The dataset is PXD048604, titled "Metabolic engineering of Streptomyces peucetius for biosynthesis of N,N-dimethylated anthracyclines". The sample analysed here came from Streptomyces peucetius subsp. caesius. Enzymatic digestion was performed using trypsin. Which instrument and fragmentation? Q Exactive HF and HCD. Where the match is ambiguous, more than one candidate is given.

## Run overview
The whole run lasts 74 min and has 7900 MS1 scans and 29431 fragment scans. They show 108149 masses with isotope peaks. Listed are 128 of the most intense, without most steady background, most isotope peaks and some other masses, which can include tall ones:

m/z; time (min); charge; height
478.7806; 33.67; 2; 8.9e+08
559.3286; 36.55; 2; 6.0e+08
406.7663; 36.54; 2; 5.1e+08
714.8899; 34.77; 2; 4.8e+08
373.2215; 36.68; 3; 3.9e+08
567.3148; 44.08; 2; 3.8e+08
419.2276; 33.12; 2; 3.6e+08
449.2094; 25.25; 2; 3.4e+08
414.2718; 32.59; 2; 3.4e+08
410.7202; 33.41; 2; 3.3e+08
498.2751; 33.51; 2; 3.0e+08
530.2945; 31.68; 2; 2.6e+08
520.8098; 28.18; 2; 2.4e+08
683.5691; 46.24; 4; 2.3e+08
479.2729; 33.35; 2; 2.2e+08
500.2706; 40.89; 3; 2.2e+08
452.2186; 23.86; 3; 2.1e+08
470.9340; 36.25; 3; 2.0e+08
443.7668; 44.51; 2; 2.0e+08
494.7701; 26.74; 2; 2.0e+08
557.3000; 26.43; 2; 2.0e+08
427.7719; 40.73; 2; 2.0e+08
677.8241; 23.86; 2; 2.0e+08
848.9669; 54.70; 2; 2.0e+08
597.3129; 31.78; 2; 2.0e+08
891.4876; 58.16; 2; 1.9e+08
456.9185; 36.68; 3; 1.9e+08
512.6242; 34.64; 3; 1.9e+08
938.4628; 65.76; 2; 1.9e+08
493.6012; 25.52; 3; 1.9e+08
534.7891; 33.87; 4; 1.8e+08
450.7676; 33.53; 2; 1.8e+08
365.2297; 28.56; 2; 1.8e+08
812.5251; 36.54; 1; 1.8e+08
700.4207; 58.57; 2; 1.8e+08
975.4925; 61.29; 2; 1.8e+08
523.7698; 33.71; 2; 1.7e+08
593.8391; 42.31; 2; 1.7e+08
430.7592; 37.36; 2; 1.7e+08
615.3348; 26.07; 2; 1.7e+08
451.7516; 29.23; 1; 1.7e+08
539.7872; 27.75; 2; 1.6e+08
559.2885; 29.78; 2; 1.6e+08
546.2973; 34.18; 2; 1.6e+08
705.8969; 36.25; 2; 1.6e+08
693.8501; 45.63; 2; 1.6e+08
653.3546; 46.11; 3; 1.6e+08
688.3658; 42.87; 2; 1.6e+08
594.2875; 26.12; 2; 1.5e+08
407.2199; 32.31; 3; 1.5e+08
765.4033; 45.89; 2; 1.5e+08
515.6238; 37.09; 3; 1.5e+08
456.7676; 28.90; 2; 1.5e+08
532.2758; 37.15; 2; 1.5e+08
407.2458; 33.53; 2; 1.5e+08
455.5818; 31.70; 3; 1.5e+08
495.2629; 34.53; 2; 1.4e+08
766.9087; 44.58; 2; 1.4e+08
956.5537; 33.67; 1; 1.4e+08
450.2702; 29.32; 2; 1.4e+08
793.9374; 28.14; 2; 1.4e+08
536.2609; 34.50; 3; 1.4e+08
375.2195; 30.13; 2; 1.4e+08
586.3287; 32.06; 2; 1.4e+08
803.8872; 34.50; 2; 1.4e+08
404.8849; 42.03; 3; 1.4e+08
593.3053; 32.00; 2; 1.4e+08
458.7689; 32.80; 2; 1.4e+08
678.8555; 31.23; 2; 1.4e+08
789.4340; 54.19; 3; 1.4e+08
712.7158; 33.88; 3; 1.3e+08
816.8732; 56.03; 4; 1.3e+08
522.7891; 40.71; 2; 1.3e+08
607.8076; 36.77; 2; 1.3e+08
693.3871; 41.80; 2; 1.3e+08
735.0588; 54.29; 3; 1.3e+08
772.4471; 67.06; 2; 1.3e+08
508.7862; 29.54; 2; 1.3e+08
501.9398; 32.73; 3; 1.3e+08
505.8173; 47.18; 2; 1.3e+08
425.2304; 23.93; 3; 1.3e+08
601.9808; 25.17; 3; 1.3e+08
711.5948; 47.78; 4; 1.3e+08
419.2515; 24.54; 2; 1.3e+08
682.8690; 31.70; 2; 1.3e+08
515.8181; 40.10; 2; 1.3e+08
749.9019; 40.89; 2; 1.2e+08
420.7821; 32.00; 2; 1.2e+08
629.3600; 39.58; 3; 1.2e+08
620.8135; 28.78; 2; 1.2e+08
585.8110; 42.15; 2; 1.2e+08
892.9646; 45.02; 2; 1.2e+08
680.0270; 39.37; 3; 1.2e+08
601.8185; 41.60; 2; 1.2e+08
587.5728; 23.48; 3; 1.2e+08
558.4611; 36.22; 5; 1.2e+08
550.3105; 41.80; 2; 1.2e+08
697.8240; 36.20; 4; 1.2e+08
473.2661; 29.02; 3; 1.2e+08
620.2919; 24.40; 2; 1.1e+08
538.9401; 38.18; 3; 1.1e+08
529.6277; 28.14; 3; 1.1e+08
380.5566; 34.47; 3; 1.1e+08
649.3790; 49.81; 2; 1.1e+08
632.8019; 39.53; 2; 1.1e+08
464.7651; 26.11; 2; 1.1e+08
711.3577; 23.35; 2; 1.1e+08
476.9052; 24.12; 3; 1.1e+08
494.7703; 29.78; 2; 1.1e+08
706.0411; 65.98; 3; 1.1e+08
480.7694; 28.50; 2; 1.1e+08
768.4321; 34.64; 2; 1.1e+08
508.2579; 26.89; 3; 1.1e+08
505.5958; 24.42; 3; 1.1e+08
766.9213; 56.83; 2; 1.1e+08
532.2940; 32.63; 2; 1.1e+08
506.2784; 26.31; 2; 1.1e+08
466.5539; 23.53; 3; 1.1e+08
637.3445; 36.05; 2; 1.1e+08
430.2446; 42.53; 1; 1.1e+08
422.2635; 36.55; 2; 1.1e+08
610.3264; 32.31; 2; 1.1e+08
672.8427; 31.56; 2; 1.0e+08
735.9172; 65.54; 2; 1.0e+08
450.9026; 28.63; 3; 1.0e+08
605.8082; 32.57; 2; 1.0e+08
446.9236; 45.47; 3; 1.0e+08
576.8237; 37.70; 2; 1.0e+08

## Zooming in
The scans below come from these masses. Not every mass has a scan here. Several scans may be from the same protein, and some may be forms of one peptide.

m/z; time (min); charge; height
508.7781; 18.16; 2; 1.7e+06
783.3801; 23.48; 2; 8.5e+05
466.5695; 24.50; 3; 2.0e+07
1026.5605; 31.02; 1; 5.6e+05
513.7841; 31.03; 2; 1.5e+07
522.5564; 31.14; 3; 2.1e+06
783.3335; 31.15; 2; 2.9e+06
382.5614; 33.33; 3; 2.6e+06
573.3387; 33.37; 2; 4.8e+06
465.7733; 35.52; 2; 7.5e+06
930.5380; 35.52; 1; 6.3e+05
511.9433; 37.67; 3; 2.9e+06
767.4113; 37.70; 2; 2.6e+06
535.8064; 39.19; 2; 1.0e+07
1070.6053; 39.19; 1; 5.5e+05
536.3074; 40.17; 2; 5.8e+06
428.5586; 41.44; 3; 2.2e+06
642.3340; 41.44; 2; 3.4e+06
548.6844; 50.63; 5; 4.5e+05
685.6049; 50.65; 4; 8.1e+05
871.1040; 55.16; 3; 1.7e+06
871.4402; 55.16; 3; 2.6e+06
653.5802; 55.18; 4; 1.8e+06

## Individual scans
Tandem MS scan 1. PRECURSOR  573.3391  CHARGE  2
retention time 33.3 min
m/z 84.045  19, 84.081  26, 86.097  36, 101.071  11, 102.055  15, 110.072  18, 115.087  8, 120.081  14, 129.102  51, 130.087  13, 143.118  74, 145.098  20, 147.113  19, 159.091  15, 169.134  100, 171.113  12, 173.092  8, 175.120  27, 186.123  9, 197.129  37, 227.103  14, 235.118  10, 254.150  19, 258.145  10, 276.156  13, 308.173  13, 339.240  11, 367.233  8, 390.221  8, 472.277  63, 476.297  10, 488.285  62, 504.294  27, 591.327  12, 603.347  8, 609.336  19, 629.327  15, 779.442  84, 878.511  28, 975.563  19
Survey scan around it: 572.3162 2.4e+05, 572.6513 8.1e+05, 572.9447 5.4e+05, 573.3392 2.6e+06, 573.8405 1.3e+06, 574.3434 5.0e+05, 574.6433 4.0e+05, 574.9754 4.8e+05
Top candidate: GIPVGIHPVEK
Probability correct: 0.99
Protein: DNA gyrase subunit B (gyrB, A0ABY6II57)
Peak labels: 84.045 imm E-18; 84.081 imm K-17; 86.097 imm L/I; 102.055 imm E; 110.072 imm H; 129.102 y1-18; 130.087 y1-17; 143.118 a2; 147.113 y1; 169.134 int. PV-28; 171.113 b2; 197.129 int. PV; 235.118 int. HP; 254.150 int. PVG; 258.145 y2-18; 276.156 y2; 308.173 int. GIH; 339.240 a4; 367.233 b4; 390.221 y7^2; 472.277 y4; 488.285 y9^2; 504.294 int. PVGIH; 591.327 y5-18; 609.336 y5; 779.442 y7; 878.511 y8; 975.563 y9

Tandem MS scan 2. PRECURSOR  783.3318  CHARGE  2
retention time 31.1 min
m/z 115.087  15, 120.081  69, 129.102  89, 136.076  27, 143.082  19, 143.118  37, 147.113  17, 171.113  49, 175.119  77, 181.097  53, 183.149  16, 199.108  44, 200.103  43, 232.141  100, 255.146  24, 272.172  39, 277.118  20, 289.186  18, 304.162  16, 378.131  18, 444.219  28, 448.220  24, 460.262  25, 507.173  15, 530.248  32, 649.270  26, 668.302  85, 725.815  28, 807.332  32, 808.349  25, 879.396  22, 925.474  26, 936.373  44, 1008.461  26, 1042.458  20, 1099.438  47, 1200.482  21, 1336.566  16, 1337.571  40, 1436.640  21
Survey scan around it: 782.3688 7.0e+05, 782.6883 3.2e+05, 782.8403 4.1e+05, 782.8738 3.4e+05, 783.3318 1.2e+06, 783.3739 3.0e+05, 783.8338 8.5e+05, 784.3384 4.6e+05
Top candidate: DDFEYAYSDRER
Probability correct: 0.99
Protein: DNA gyrase subunit B (gyrB, A0ABY6II57)
Peak labels: 120.081 imm F; 136.076 imm Y; 175.119 y1; 304.162 y2; 378.131 b3; 460.262 y3; 507.173 b4; 530.248 y8^2; 668.302 y10^2; 725.815 y11^2; 879.396 y7-17; 1042.458 y8-17

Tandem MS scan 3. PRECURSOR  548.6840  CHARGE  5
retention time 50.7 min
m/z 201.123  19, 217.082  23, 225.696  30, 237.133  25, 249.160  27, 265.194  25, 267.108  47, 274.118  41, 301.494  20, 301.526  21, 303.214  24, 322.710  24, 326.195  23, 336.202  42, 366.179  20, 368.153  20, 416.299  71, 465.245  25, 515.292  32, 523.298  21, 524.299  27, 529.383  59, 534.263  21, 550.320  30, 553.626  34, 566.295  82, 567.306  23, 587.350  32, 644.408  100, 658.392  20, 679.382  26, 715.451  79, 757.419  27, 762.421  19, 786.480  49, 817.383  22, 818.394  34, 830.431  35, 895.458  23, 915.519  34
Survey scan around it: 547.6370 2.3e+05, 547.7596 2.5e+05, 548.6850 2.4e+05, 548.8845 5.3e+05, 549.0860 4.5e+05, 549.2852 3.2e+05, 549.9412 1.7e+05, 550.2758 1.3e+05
Top candidate: VVHETLTDWFDRNPNEAADIIRK
Probability correct: 0.99
Protein: DNA gyrase subunit B (gyrB, A0ABY6II57)
Peak labels: 217.082 int. TD; 237.133 int. VH; 265.194 y4^2; 267.108 int. HE; 303.214 y2; 322.710 y5^2; 336.202 b3; 366.179 int. VHE; 416.299 y3; 465.245 b4; 515.292 y9^2; 529.383 y4; 553.626 y14^3; 566.295 b5; 644.408 y5; 679.382 b6; 715.451 y6; 762.421 b7-18; 786.480 y7; 895.458 b8; 915.519 y8

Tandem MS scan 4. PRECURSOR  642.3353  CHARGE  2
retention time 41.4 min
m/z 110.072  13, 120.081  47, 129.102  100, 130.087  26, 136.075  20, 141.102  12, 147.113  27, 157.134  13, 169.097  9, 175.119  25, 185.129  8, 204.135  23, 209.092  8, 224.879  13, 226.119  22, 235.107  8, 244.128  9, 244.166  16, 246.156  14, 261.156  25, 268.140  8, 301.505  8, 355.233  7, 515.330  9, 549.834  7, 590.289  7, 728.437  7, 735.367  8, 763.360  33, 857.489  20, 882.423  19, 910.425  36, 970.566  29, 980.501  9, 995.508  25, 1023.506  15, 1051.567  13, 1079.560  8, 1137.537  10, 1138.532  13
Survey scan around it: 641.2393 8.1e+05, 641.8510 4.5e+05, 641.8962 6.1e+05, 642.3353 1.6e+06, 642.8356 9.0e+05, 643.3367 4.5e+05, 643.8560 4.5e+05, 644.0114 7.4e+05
Top candidate: RFQEMAFLNK
Probability correct: 0.99
Protein: DNA gyrase subunit B (gyrB, A0ABY6II57)
Peak labels: 120.081 imm F; 129.102 y1-18; 130.087 y1-17; 147.113 y1; 244.128 y2-17; 261.156 y2; 763.360 b6; 910.425 b7; 980.501 y8; 995.508 a8; 1023.506 b8; 1137.537 b9; 1138.532 b9 iso1

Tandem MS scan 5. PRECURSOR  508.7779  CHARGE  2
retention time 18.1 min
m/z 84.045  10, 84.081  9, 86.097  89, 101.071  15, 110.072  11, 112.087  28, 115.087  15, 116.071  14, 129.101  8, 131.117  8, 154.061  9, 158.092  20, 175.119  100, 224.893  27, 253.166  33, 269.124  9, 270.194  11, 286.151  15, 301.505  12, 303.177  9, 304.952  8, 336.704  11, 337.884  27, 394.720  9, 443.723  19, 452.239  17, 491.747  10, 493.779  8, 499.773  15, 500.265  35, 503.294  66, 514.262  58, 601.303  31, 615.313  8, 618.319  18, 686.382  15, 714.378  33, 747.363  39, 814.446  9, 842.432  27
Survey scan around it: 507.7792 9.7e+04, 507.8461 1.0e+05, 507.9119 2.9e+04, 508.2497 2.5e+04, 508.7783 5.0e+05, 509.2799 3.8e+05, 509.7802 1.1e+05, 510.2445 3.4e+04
Top candidate: IREDSIQR
Probability correct: 0.99
Protein: DNA gyrase subunit B (gyrB, A0ABY6II57)
Peak labels: 84.045 imm E-18; 86.097 imm L/I; 101.071 imm Q; 112.087 imm R-17; 158.092 y1-17; 175.119 y1; 253.166 b2-17; 270.194 b2; 286.151 y2-17; 303.177 y2; 443.723 y7-17^2; 452.239 y7^2; 499.773 parent-18^2; 500.265 parent-17^2; 503.294 y4; 514.262 b4; 601.303 b5; 618.319 y5; 686.382 a6; 714.378 b6; 747.363 y6; 814.446 a7; 842.432 b7

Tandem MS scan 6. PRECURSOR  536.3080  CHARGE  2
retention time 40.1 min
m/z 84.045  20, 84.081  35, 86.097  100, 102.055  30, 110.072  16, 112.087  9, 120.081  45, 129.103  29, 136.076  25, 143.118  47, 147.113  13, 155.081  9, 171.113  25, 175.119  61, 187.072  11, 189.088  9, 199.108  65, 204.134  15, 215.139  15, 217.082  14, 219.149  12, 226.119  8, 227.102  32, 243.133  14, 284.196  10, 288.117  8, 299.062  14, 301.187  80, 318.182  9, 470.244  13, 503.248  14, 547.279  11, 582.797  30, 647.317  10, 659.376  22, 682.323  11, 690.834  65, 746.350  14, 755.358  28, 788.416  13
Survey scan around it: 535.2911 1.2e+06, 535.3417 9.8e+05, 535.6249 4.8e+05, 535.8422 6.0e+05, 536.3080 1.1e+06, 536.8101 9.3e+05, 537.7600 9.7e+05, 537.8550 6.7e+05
Top candidate: GLLESASLPGK
Probability correct: 0.99
Protein: DNA gyrase subunit B (gyrB, A0ABY6II57)
Peak labels: 84.045 imm E-18; 84.081 imm K-17; 86.097 imm L/I; 102.055 imm E; 129.103 y1-18; 143.118 a2; 147.113 y1; 171.113 b2; 204.134 y2; 284.196 b3; 288.117 int. ESA; 301.187 y3; 659.376 y7; 788.416 y8

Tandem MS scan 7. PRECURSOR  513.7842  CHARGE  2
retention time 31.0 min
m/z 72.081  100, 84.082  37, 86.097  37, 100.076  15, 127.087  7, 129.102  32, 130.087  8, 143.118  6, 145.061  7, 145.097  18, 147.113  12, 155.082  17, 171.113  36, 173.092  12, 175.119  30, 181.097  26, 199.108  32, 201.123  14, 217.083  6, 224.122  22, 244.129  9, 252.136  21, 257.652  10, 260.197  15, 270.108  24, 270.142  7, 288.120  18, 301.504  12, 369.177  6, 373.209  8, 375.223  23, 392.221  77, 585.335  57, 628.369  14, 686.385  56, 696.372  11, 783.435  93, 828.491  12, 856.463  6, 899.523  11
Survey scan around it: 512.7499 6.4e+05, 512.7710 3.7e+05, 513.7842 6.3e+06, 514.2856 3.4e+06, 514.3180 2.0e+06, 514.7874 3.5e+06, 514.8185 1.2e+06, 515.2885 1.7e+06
Top candidate: SGVPTAPLER
Probability correct: 0.85
Protein: DNA gyrase subunit B (gyrB, A0ABY6II57)
Peak labels: 72.081 imm V; 86.097 imm L/I; 145.061 b2; 145.097 int. TA-28; 155.082 int. TA-18; 171.113 int. PT-28; 173.092 int. TA; 175.119 y1; 181.097 int. PT-18; 199.108 int. PT; 244.129 b3; 392.221 y7^2; 585.335 y5; 686.385 y6; 783.435 y7

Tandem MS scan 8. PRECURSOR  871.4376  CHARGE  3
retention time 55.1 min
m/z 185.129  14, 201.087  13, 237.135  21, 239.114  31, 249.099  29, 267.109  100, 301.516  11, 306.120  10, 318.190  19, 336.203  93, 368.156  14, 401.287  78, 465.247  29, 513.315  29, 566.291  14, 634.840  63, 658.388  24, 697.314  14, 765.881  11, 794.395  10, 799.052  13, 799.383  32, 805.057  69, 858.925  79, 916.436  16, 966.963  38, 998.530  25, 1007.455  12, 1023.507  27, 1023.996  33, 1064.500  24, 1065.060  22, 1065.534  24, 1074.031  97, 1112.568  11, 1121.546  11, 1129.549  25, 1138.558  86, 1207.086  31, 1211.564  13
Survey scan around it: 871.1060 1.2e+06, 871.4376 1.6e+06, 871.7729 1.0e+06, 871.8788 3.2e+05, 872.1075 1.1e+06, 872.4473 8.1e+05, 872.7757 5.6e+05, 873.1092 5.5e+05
Top candidate: VVHETLTDWFDRNPNEAADIIR at M+1
Probability correct: 0.99
Protein: DNA gyrase subunit B (gyrB, A0ABY6II57)
Peak labels: 201.087 int. EA; 237.135 int. VH; 239.114 int. HE-28; 249.099 int. HE-18; 267.109 int. HE; 318.190 b3-18; 336.203 b3; 368.156 int. HET; 401.287 y3; 465.247 b4; 566.291 b5; 634.840 y11^2; 658.388 y6; 765.881 y13^2; 805.057 y20^3; 858.925 y14^2; 916.436 y15^2; 966.963 y16^2; 998.530 y9; 1023.507 y17^2; 1074.031 y18^2; 1112.568 y10; 1129.549 y19-18^2; 1138.558 y19^2; 1207.086 y20^2

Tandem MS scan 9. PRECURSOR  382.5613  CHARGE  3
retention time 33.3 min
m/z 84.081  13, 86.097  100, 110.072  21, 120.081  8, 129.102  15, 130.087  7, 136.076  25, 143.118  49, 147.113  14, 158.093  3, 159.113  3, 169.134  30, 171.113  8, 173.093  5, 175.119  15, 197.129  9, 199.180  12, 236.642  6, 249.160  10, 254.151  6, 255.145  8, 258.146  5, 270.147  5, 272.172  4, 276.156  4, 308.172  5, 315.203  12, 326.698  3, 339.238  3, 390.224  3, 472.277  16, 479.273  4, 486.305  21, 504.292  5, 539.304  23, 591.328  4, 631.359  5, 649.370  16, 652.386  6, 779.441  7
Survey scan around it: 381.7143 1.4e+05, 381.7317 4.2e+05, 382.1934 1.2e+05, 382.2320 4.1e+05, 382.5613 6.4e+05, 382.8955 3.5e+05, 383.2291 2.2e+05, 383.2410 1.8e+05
Same neutral mass as scan 1, in a different charge state and at about the same time. The peaks in common include that scan's b2, y1, y2, y4, y7 and y7^2.
Top candidate: GIPVGIHPVEK
Probability correct: 0.99
Protein: DNA gyrase subunit B (gyrB, A0ABY6II57)
Peak labels: 84.081 imm K-17; 86.097 imm L/I; 110.072 imm H; 129.102 y1-18; 130.087 y1-17; 143.118 a2; 147.113 y1; 169.134 int. PV-28; 171.113 b2; 197.129 int. PV; 236.642 y4^2; 254.151 int. PVG; 258.146 y2-18; 276.156 y2; 308.172 int. GIH; 390.224 y7^2; 472.277 y4; 504.292 int. PVGIH; 591.328 y5-18; 779.441 y7

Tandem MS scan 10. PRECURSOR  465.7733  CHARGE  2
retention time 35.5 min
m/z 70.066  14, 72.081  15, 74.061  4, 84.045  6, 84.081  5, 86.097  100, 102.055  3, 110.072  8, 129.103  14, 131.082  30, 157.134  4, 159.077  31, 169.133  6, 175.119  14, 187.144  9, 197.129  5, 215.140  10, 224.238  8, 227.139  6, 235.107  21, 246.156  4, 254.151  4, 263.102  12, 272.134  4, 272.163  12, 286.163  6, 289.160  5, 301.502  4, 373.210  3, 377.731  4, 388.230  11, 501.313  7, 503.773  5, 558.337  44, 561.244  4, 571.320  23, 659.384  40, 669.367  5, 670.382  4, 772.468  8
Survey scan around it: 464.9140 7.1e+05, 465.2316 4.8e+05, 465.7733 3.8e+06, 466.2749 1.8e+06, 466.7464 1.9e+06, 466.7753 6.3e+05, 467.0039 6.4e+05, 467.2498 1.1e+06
Top candidate: SALTGLVNR
Probability correct: 0.99
Protein: DNA gyrase subunit B (gyrB, A0ABY6II57)
Peak labels: 72.081 imm V; 74.061 imm T; 86.097 imm L/I; 131.082 a2; 159.077 b2; 175.119 y1; 187.144 int. LT-28; 197.129 int. LT-18; 215.140 int. LT; 254.151 b3-18; 272.134 y2-17; 272.163 b3; 289.160 y2; 373.210 b4; 377.731 y7-18^2; 388.230 y3; 501.313 y4; 558.337 y5; 659.384 y6; 772.468 y7

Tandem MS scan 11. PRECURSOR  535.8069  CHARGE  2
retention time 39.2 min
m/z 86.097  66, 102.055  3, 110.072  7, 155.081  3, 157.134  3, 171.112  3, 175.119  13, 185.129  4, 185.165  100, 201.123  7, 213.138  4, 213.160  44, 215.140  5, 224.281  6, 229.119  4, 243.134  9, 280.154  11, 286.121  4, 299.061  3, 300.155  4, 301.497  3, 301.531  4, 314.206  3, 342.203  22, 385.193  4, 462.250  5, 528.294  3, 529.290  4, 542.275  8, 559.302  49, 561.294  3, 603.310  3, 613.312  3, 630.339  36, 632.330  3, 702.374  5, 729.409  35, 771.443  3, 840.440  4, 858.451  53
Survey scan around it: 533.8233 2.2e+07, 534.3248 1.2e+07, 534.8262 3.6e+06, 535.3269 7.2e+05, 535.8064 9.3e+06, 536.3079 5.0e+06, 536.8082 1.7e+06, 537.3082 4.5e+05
Top candidate: VIEVAPGMVR
Probability correct: 0.99
Peak labels: 86.097 imm L/I; 102.055 imm E; 155.081 int. PG; 171.112 int. VA; 175.119 y1; 185.165 a2; 201.123 int. EV-28; 213.160 b2; 215.140 int. IE-28; 229.119 int. EV; 243.134 int. IE; 280.154 y5^2; 286.121 int. PGM; 300.155 int. EVA; 314.206 a3; 342.203 b3; 385.193 int. PGMV; 462.250 y4; 542.275 y5-17; 559.302 y5; 613.312 y6-17; 630.339 y6; 729.409 y7; 840.440 y8-18; 858.451 y8

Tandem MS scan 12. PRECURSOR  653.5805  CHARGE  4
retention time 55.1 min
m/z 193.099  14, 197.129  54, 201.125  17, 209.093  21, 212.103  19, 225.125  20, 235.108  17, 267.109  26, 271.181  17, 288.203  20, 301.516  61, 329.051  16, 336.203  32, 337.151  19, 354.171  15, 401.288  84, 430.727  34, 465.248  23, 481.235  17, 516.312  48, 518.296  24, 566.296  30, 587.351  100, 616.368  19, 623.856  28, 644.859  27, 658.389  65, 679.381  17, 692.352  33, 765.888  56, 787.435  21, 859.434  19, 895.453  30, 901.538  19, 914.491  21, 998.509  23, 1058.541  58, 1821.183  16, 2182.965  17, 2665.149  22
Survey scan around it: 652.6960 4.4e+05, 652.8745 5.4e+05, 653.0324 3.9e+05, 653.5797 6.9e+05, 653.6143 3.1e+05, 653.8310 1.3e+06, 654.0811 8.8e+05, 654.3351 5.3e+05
Against scan 3, this peptide measures about 128.09 Da lighter. Shared peaks include that scan's b3, b4, b5, b6 and b8. Moved by the same mass: that scan's y3 to 288.203 (y2 here), y4 to 401.288 (y3 here), y5 to 516.312 (y4 here), y6 to 587.351 (y5 here), y7 to 658.389 (y6 here).
Top candidate: VVHETLTDWFDRNPNEAADIIR
Probability correct: 0.99
Protein: DNA gyrase subunit B (gyrB, A0ABY6II57)
Peak labels: 212.103 int. NP; 267.109 int. HE; 271.181 y2-17; 288.203 y2; 336.203 b3; 401.288 y3; 465.248 b4; 516.312 y4; 566.296 b5; 587.351 y5; 658.389 y6; 679.381 b6; 692.352 y12^2; 765.888 y13^2; 787.435 y7; 895.453 b8

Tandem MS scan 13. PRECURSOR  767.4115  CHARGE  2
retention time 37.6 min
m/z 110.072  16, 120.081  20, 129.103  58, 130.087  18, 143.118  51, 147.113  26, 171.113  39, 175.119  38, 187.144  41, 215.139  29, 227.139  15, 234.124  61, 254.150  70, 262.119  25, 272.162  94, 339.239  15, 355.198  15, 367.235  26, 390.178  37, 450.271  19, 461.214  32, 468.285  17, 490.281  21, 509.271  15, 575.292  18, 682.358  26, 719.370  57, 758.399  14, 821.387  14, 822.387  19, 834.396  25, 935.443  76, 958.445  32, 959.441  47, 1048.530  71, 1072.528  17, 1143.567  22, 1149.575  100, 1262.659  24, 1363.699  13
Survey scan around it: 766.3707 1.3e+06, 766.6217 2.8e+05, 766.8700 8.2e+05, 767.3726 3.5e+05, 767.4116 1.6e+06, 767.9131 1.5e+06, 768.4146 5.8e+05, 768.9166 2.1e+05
Top candidate: GLTLTLTDERESAK
Probability correct: 0.99
Protein: DNA gyrase subunit B (gyrB, A0ABY6II57)
Peak labels: 129.103 y1-18; 130.087 y1-17; 143.118 a2; 147.113 y1; 171.113 b2; 187.144 int. LT-28; 215.139 int. LT; 254.150 b3-18; 272.162 b3; 367.235 b4-18; 468.285 b5-18; 575.292 y10^2; 682.358 y12^2; 719.370 y6; 758.399 parent-18^2; 834.396 y7; 935.443 y8; 1048.530 y9; 1149.575 y10; 1262.659 y11; 1363.699 y12

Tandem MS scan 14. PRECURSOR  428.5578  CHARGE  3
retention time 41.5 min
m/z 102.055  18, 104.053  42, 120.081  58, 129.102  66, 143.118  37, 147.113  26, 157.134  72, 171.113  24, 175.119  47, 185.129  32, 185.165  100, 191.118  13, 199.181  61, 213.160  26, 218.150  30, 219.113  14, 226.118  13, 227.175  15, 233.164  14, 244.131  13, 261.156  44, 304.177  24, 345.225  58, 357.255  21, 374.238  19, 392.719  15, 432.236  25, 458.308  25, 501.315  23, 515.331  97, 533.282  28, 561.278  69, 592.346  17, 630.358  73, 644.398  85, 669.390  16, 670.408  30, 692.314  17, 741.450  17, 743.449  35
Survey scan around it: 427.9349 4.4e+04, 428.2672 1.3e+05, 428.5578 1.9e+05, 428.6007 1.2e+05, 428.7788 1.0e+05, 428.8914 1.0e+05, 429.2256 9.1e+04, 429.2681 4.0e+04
Top candidate: RFQEMAFLNK
Probability correct: 0.99
Protein: DNA gyrase subunit B (gyrB, A0ABY6II57)
Peak labels: 102.055 imm E; 104.053 imm M; 120.081 imm F; 129.102 y1-18; 147.113 y1; 244.131 y2-17; 261.156 y2; 304.177 b2; 374.238 y3; 432.236 b3; 533.282 a4; 561.278 b4; 592.346 y5; 692.314 b5

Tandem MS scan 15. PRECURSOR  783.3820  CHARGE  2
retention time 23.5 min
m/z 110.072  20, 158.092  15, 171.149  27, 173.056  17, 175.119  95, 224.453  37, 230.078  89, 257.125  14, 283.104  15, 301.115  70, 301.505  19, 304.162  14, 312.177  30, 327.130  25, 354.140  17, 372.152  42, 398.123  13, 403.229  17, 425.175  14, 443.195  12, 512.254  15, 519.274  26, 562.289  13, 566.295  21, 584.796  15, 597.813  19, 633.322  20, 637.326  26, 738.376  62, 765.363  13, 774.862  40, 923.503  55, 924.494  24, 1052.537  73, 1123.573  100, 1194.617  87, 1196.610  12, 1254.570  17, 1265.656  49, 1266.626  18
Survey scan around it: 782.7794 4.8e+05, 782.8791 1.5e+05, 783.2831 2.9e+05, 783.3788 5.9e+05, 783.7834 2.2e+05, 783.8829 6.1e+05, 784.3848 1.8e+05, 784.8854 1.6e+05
Top candidate: DGGAAAAEK[Carbamidomethyl]TAYVER
Probability correct: 0.75
Protein: Small ribosomal subunit protein uS5 (rpsE, A0ABY6IA55), if the peptide is right
Peak labels: 158.092 y1-17; 173.056 b2; 175.119 y1; 230.078 b3; 257.125 int. GGAA; 283.104 b4-18; 301.115 b4; 304.162 y2; 354.140 b5-18; 372.152 b5; 403.229 y3; 425.175 b6-18; 443.195 b6; 562.289 y9^2; 566.295 y4; 597.813 y10^2; 633.322 y11^2; 637.326 y5; 738.376 y6; 774.862 parent-17^2; 923.503 y7; 1052.537 y8; 1123.573 y9; 1194.617 y10; 1265.656 y11

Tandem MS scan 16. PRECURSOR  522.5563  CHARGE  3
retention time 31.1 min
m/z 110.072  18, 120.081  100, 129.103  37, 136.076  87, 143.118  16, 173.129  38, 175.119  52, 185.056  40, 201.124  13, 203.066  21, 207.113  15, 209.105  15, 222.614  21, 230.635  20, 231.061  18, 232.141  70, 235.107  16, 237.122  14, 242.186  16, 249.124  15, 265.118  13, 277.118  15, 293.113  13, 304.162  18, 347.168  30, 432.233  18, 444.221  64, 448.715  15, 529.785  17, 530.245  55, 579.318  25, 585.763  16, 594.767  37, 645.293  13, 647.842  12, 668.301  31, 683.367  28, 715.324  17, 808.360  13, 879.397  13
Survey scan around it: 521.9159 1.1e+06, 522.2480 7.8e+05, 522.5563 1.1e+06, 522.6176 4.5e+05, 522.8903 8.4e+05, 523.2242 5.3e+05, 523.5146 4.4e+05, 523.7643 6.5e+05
Same neutral mass as scan 2, at another charge and at about the same time. Shared peaks include scan 2's y1, y2, y8^2 and y10^2.
Top candidate: DDFEYAYSDRER
Probability correct: 0.99
Protein: DNA gyrase subunit B (gyrB, A0ABY6II57)
Peak labels: 120.081 imm F; 136.076 imm Y; 175.119 y1; 203.066 a2; 207.113 int. YA-28; 230.635 y3^2; 231.061 b2; 235.107 int. YA; 249.124 int. FE-28; 265.118 int. EY-28; 277.118 int. FE; 293.113 int. EY; 304.162 y2; 448.715 y7^2; 530.245 y8^2; 585.763 y9-18^2; 594.767 y9^2; 645.293 y5-17; 668.301 y10^2; 808.360 y6-17; 879.397 y7-17

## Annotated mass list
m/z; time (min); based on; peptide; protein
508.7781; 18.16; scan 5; IREDSIQR; gyrB
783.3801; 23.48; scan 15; DGGAAAAEK[Carbamidomethyl]TAYVER (uncertain); rpsE, if the peptide is right
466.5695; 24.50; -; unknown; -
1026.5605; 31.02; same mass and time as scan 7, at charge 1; SGVPTAPLER; gyrB
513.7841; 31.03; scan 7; SGVPTAPLER; gyrB
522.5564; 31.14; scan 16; DDFEYAYSDRER; gyrB
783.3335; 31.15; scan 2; DDFEYAYSDRER; gyrB
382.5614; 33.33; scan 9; GIPVGIHPVEK; gyrB
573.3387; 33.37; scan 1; GIPVGIHPVEK; gyrB
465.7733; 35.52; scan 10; SALTGLVNR; gyrB
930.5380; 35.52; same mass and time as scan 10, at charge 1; SALTGLVNR; gyrB
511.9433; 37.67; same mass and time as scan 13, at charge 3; GLTLTLTDERESAK; gyrB
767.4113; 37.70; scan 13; GLTLTLTDERESAK; gyrB
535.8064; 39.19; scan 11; VIEVAPGMVR; -
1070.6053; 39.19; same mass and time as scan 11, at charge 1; VIEVAPGMVR; -
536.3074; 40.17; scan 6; GLLESASLPGK; gyrB
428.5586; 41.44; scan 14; RFQEMAFLNK; gyrB
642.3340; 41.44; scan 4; RFQEMAFLNK; gyrB
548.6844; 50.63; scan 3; VVHETLTDWFDRNPNEAADIIRK; gyrB
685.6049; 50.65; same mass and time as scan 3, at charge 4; VVHETLTDWFDRNPNEAADIIRK; gyrB
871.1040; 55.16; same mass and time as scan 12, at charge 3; VVHETLTDWFDRNPNEAADIIR; gyrB
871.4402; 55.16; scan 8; VVHETLTDWFDRNPNEAADIIR at M+1; gyrB
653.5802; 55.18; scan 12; VVHETLTDWFDRNPNEAADIIR; gyrB

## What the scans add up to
- Scans 1, 2, 3, 4, 5, 6, 7, 8, 9, 10, 12, 13, 14 and 16: 10 peptides of DNA gyrase subunit B (gyrB, A0ABY6II57). These scans cover residues 105-115, 175-184, 217-240, 337-345, 402-424, 446-456, 591-602 and 616-623 of its 689 residues.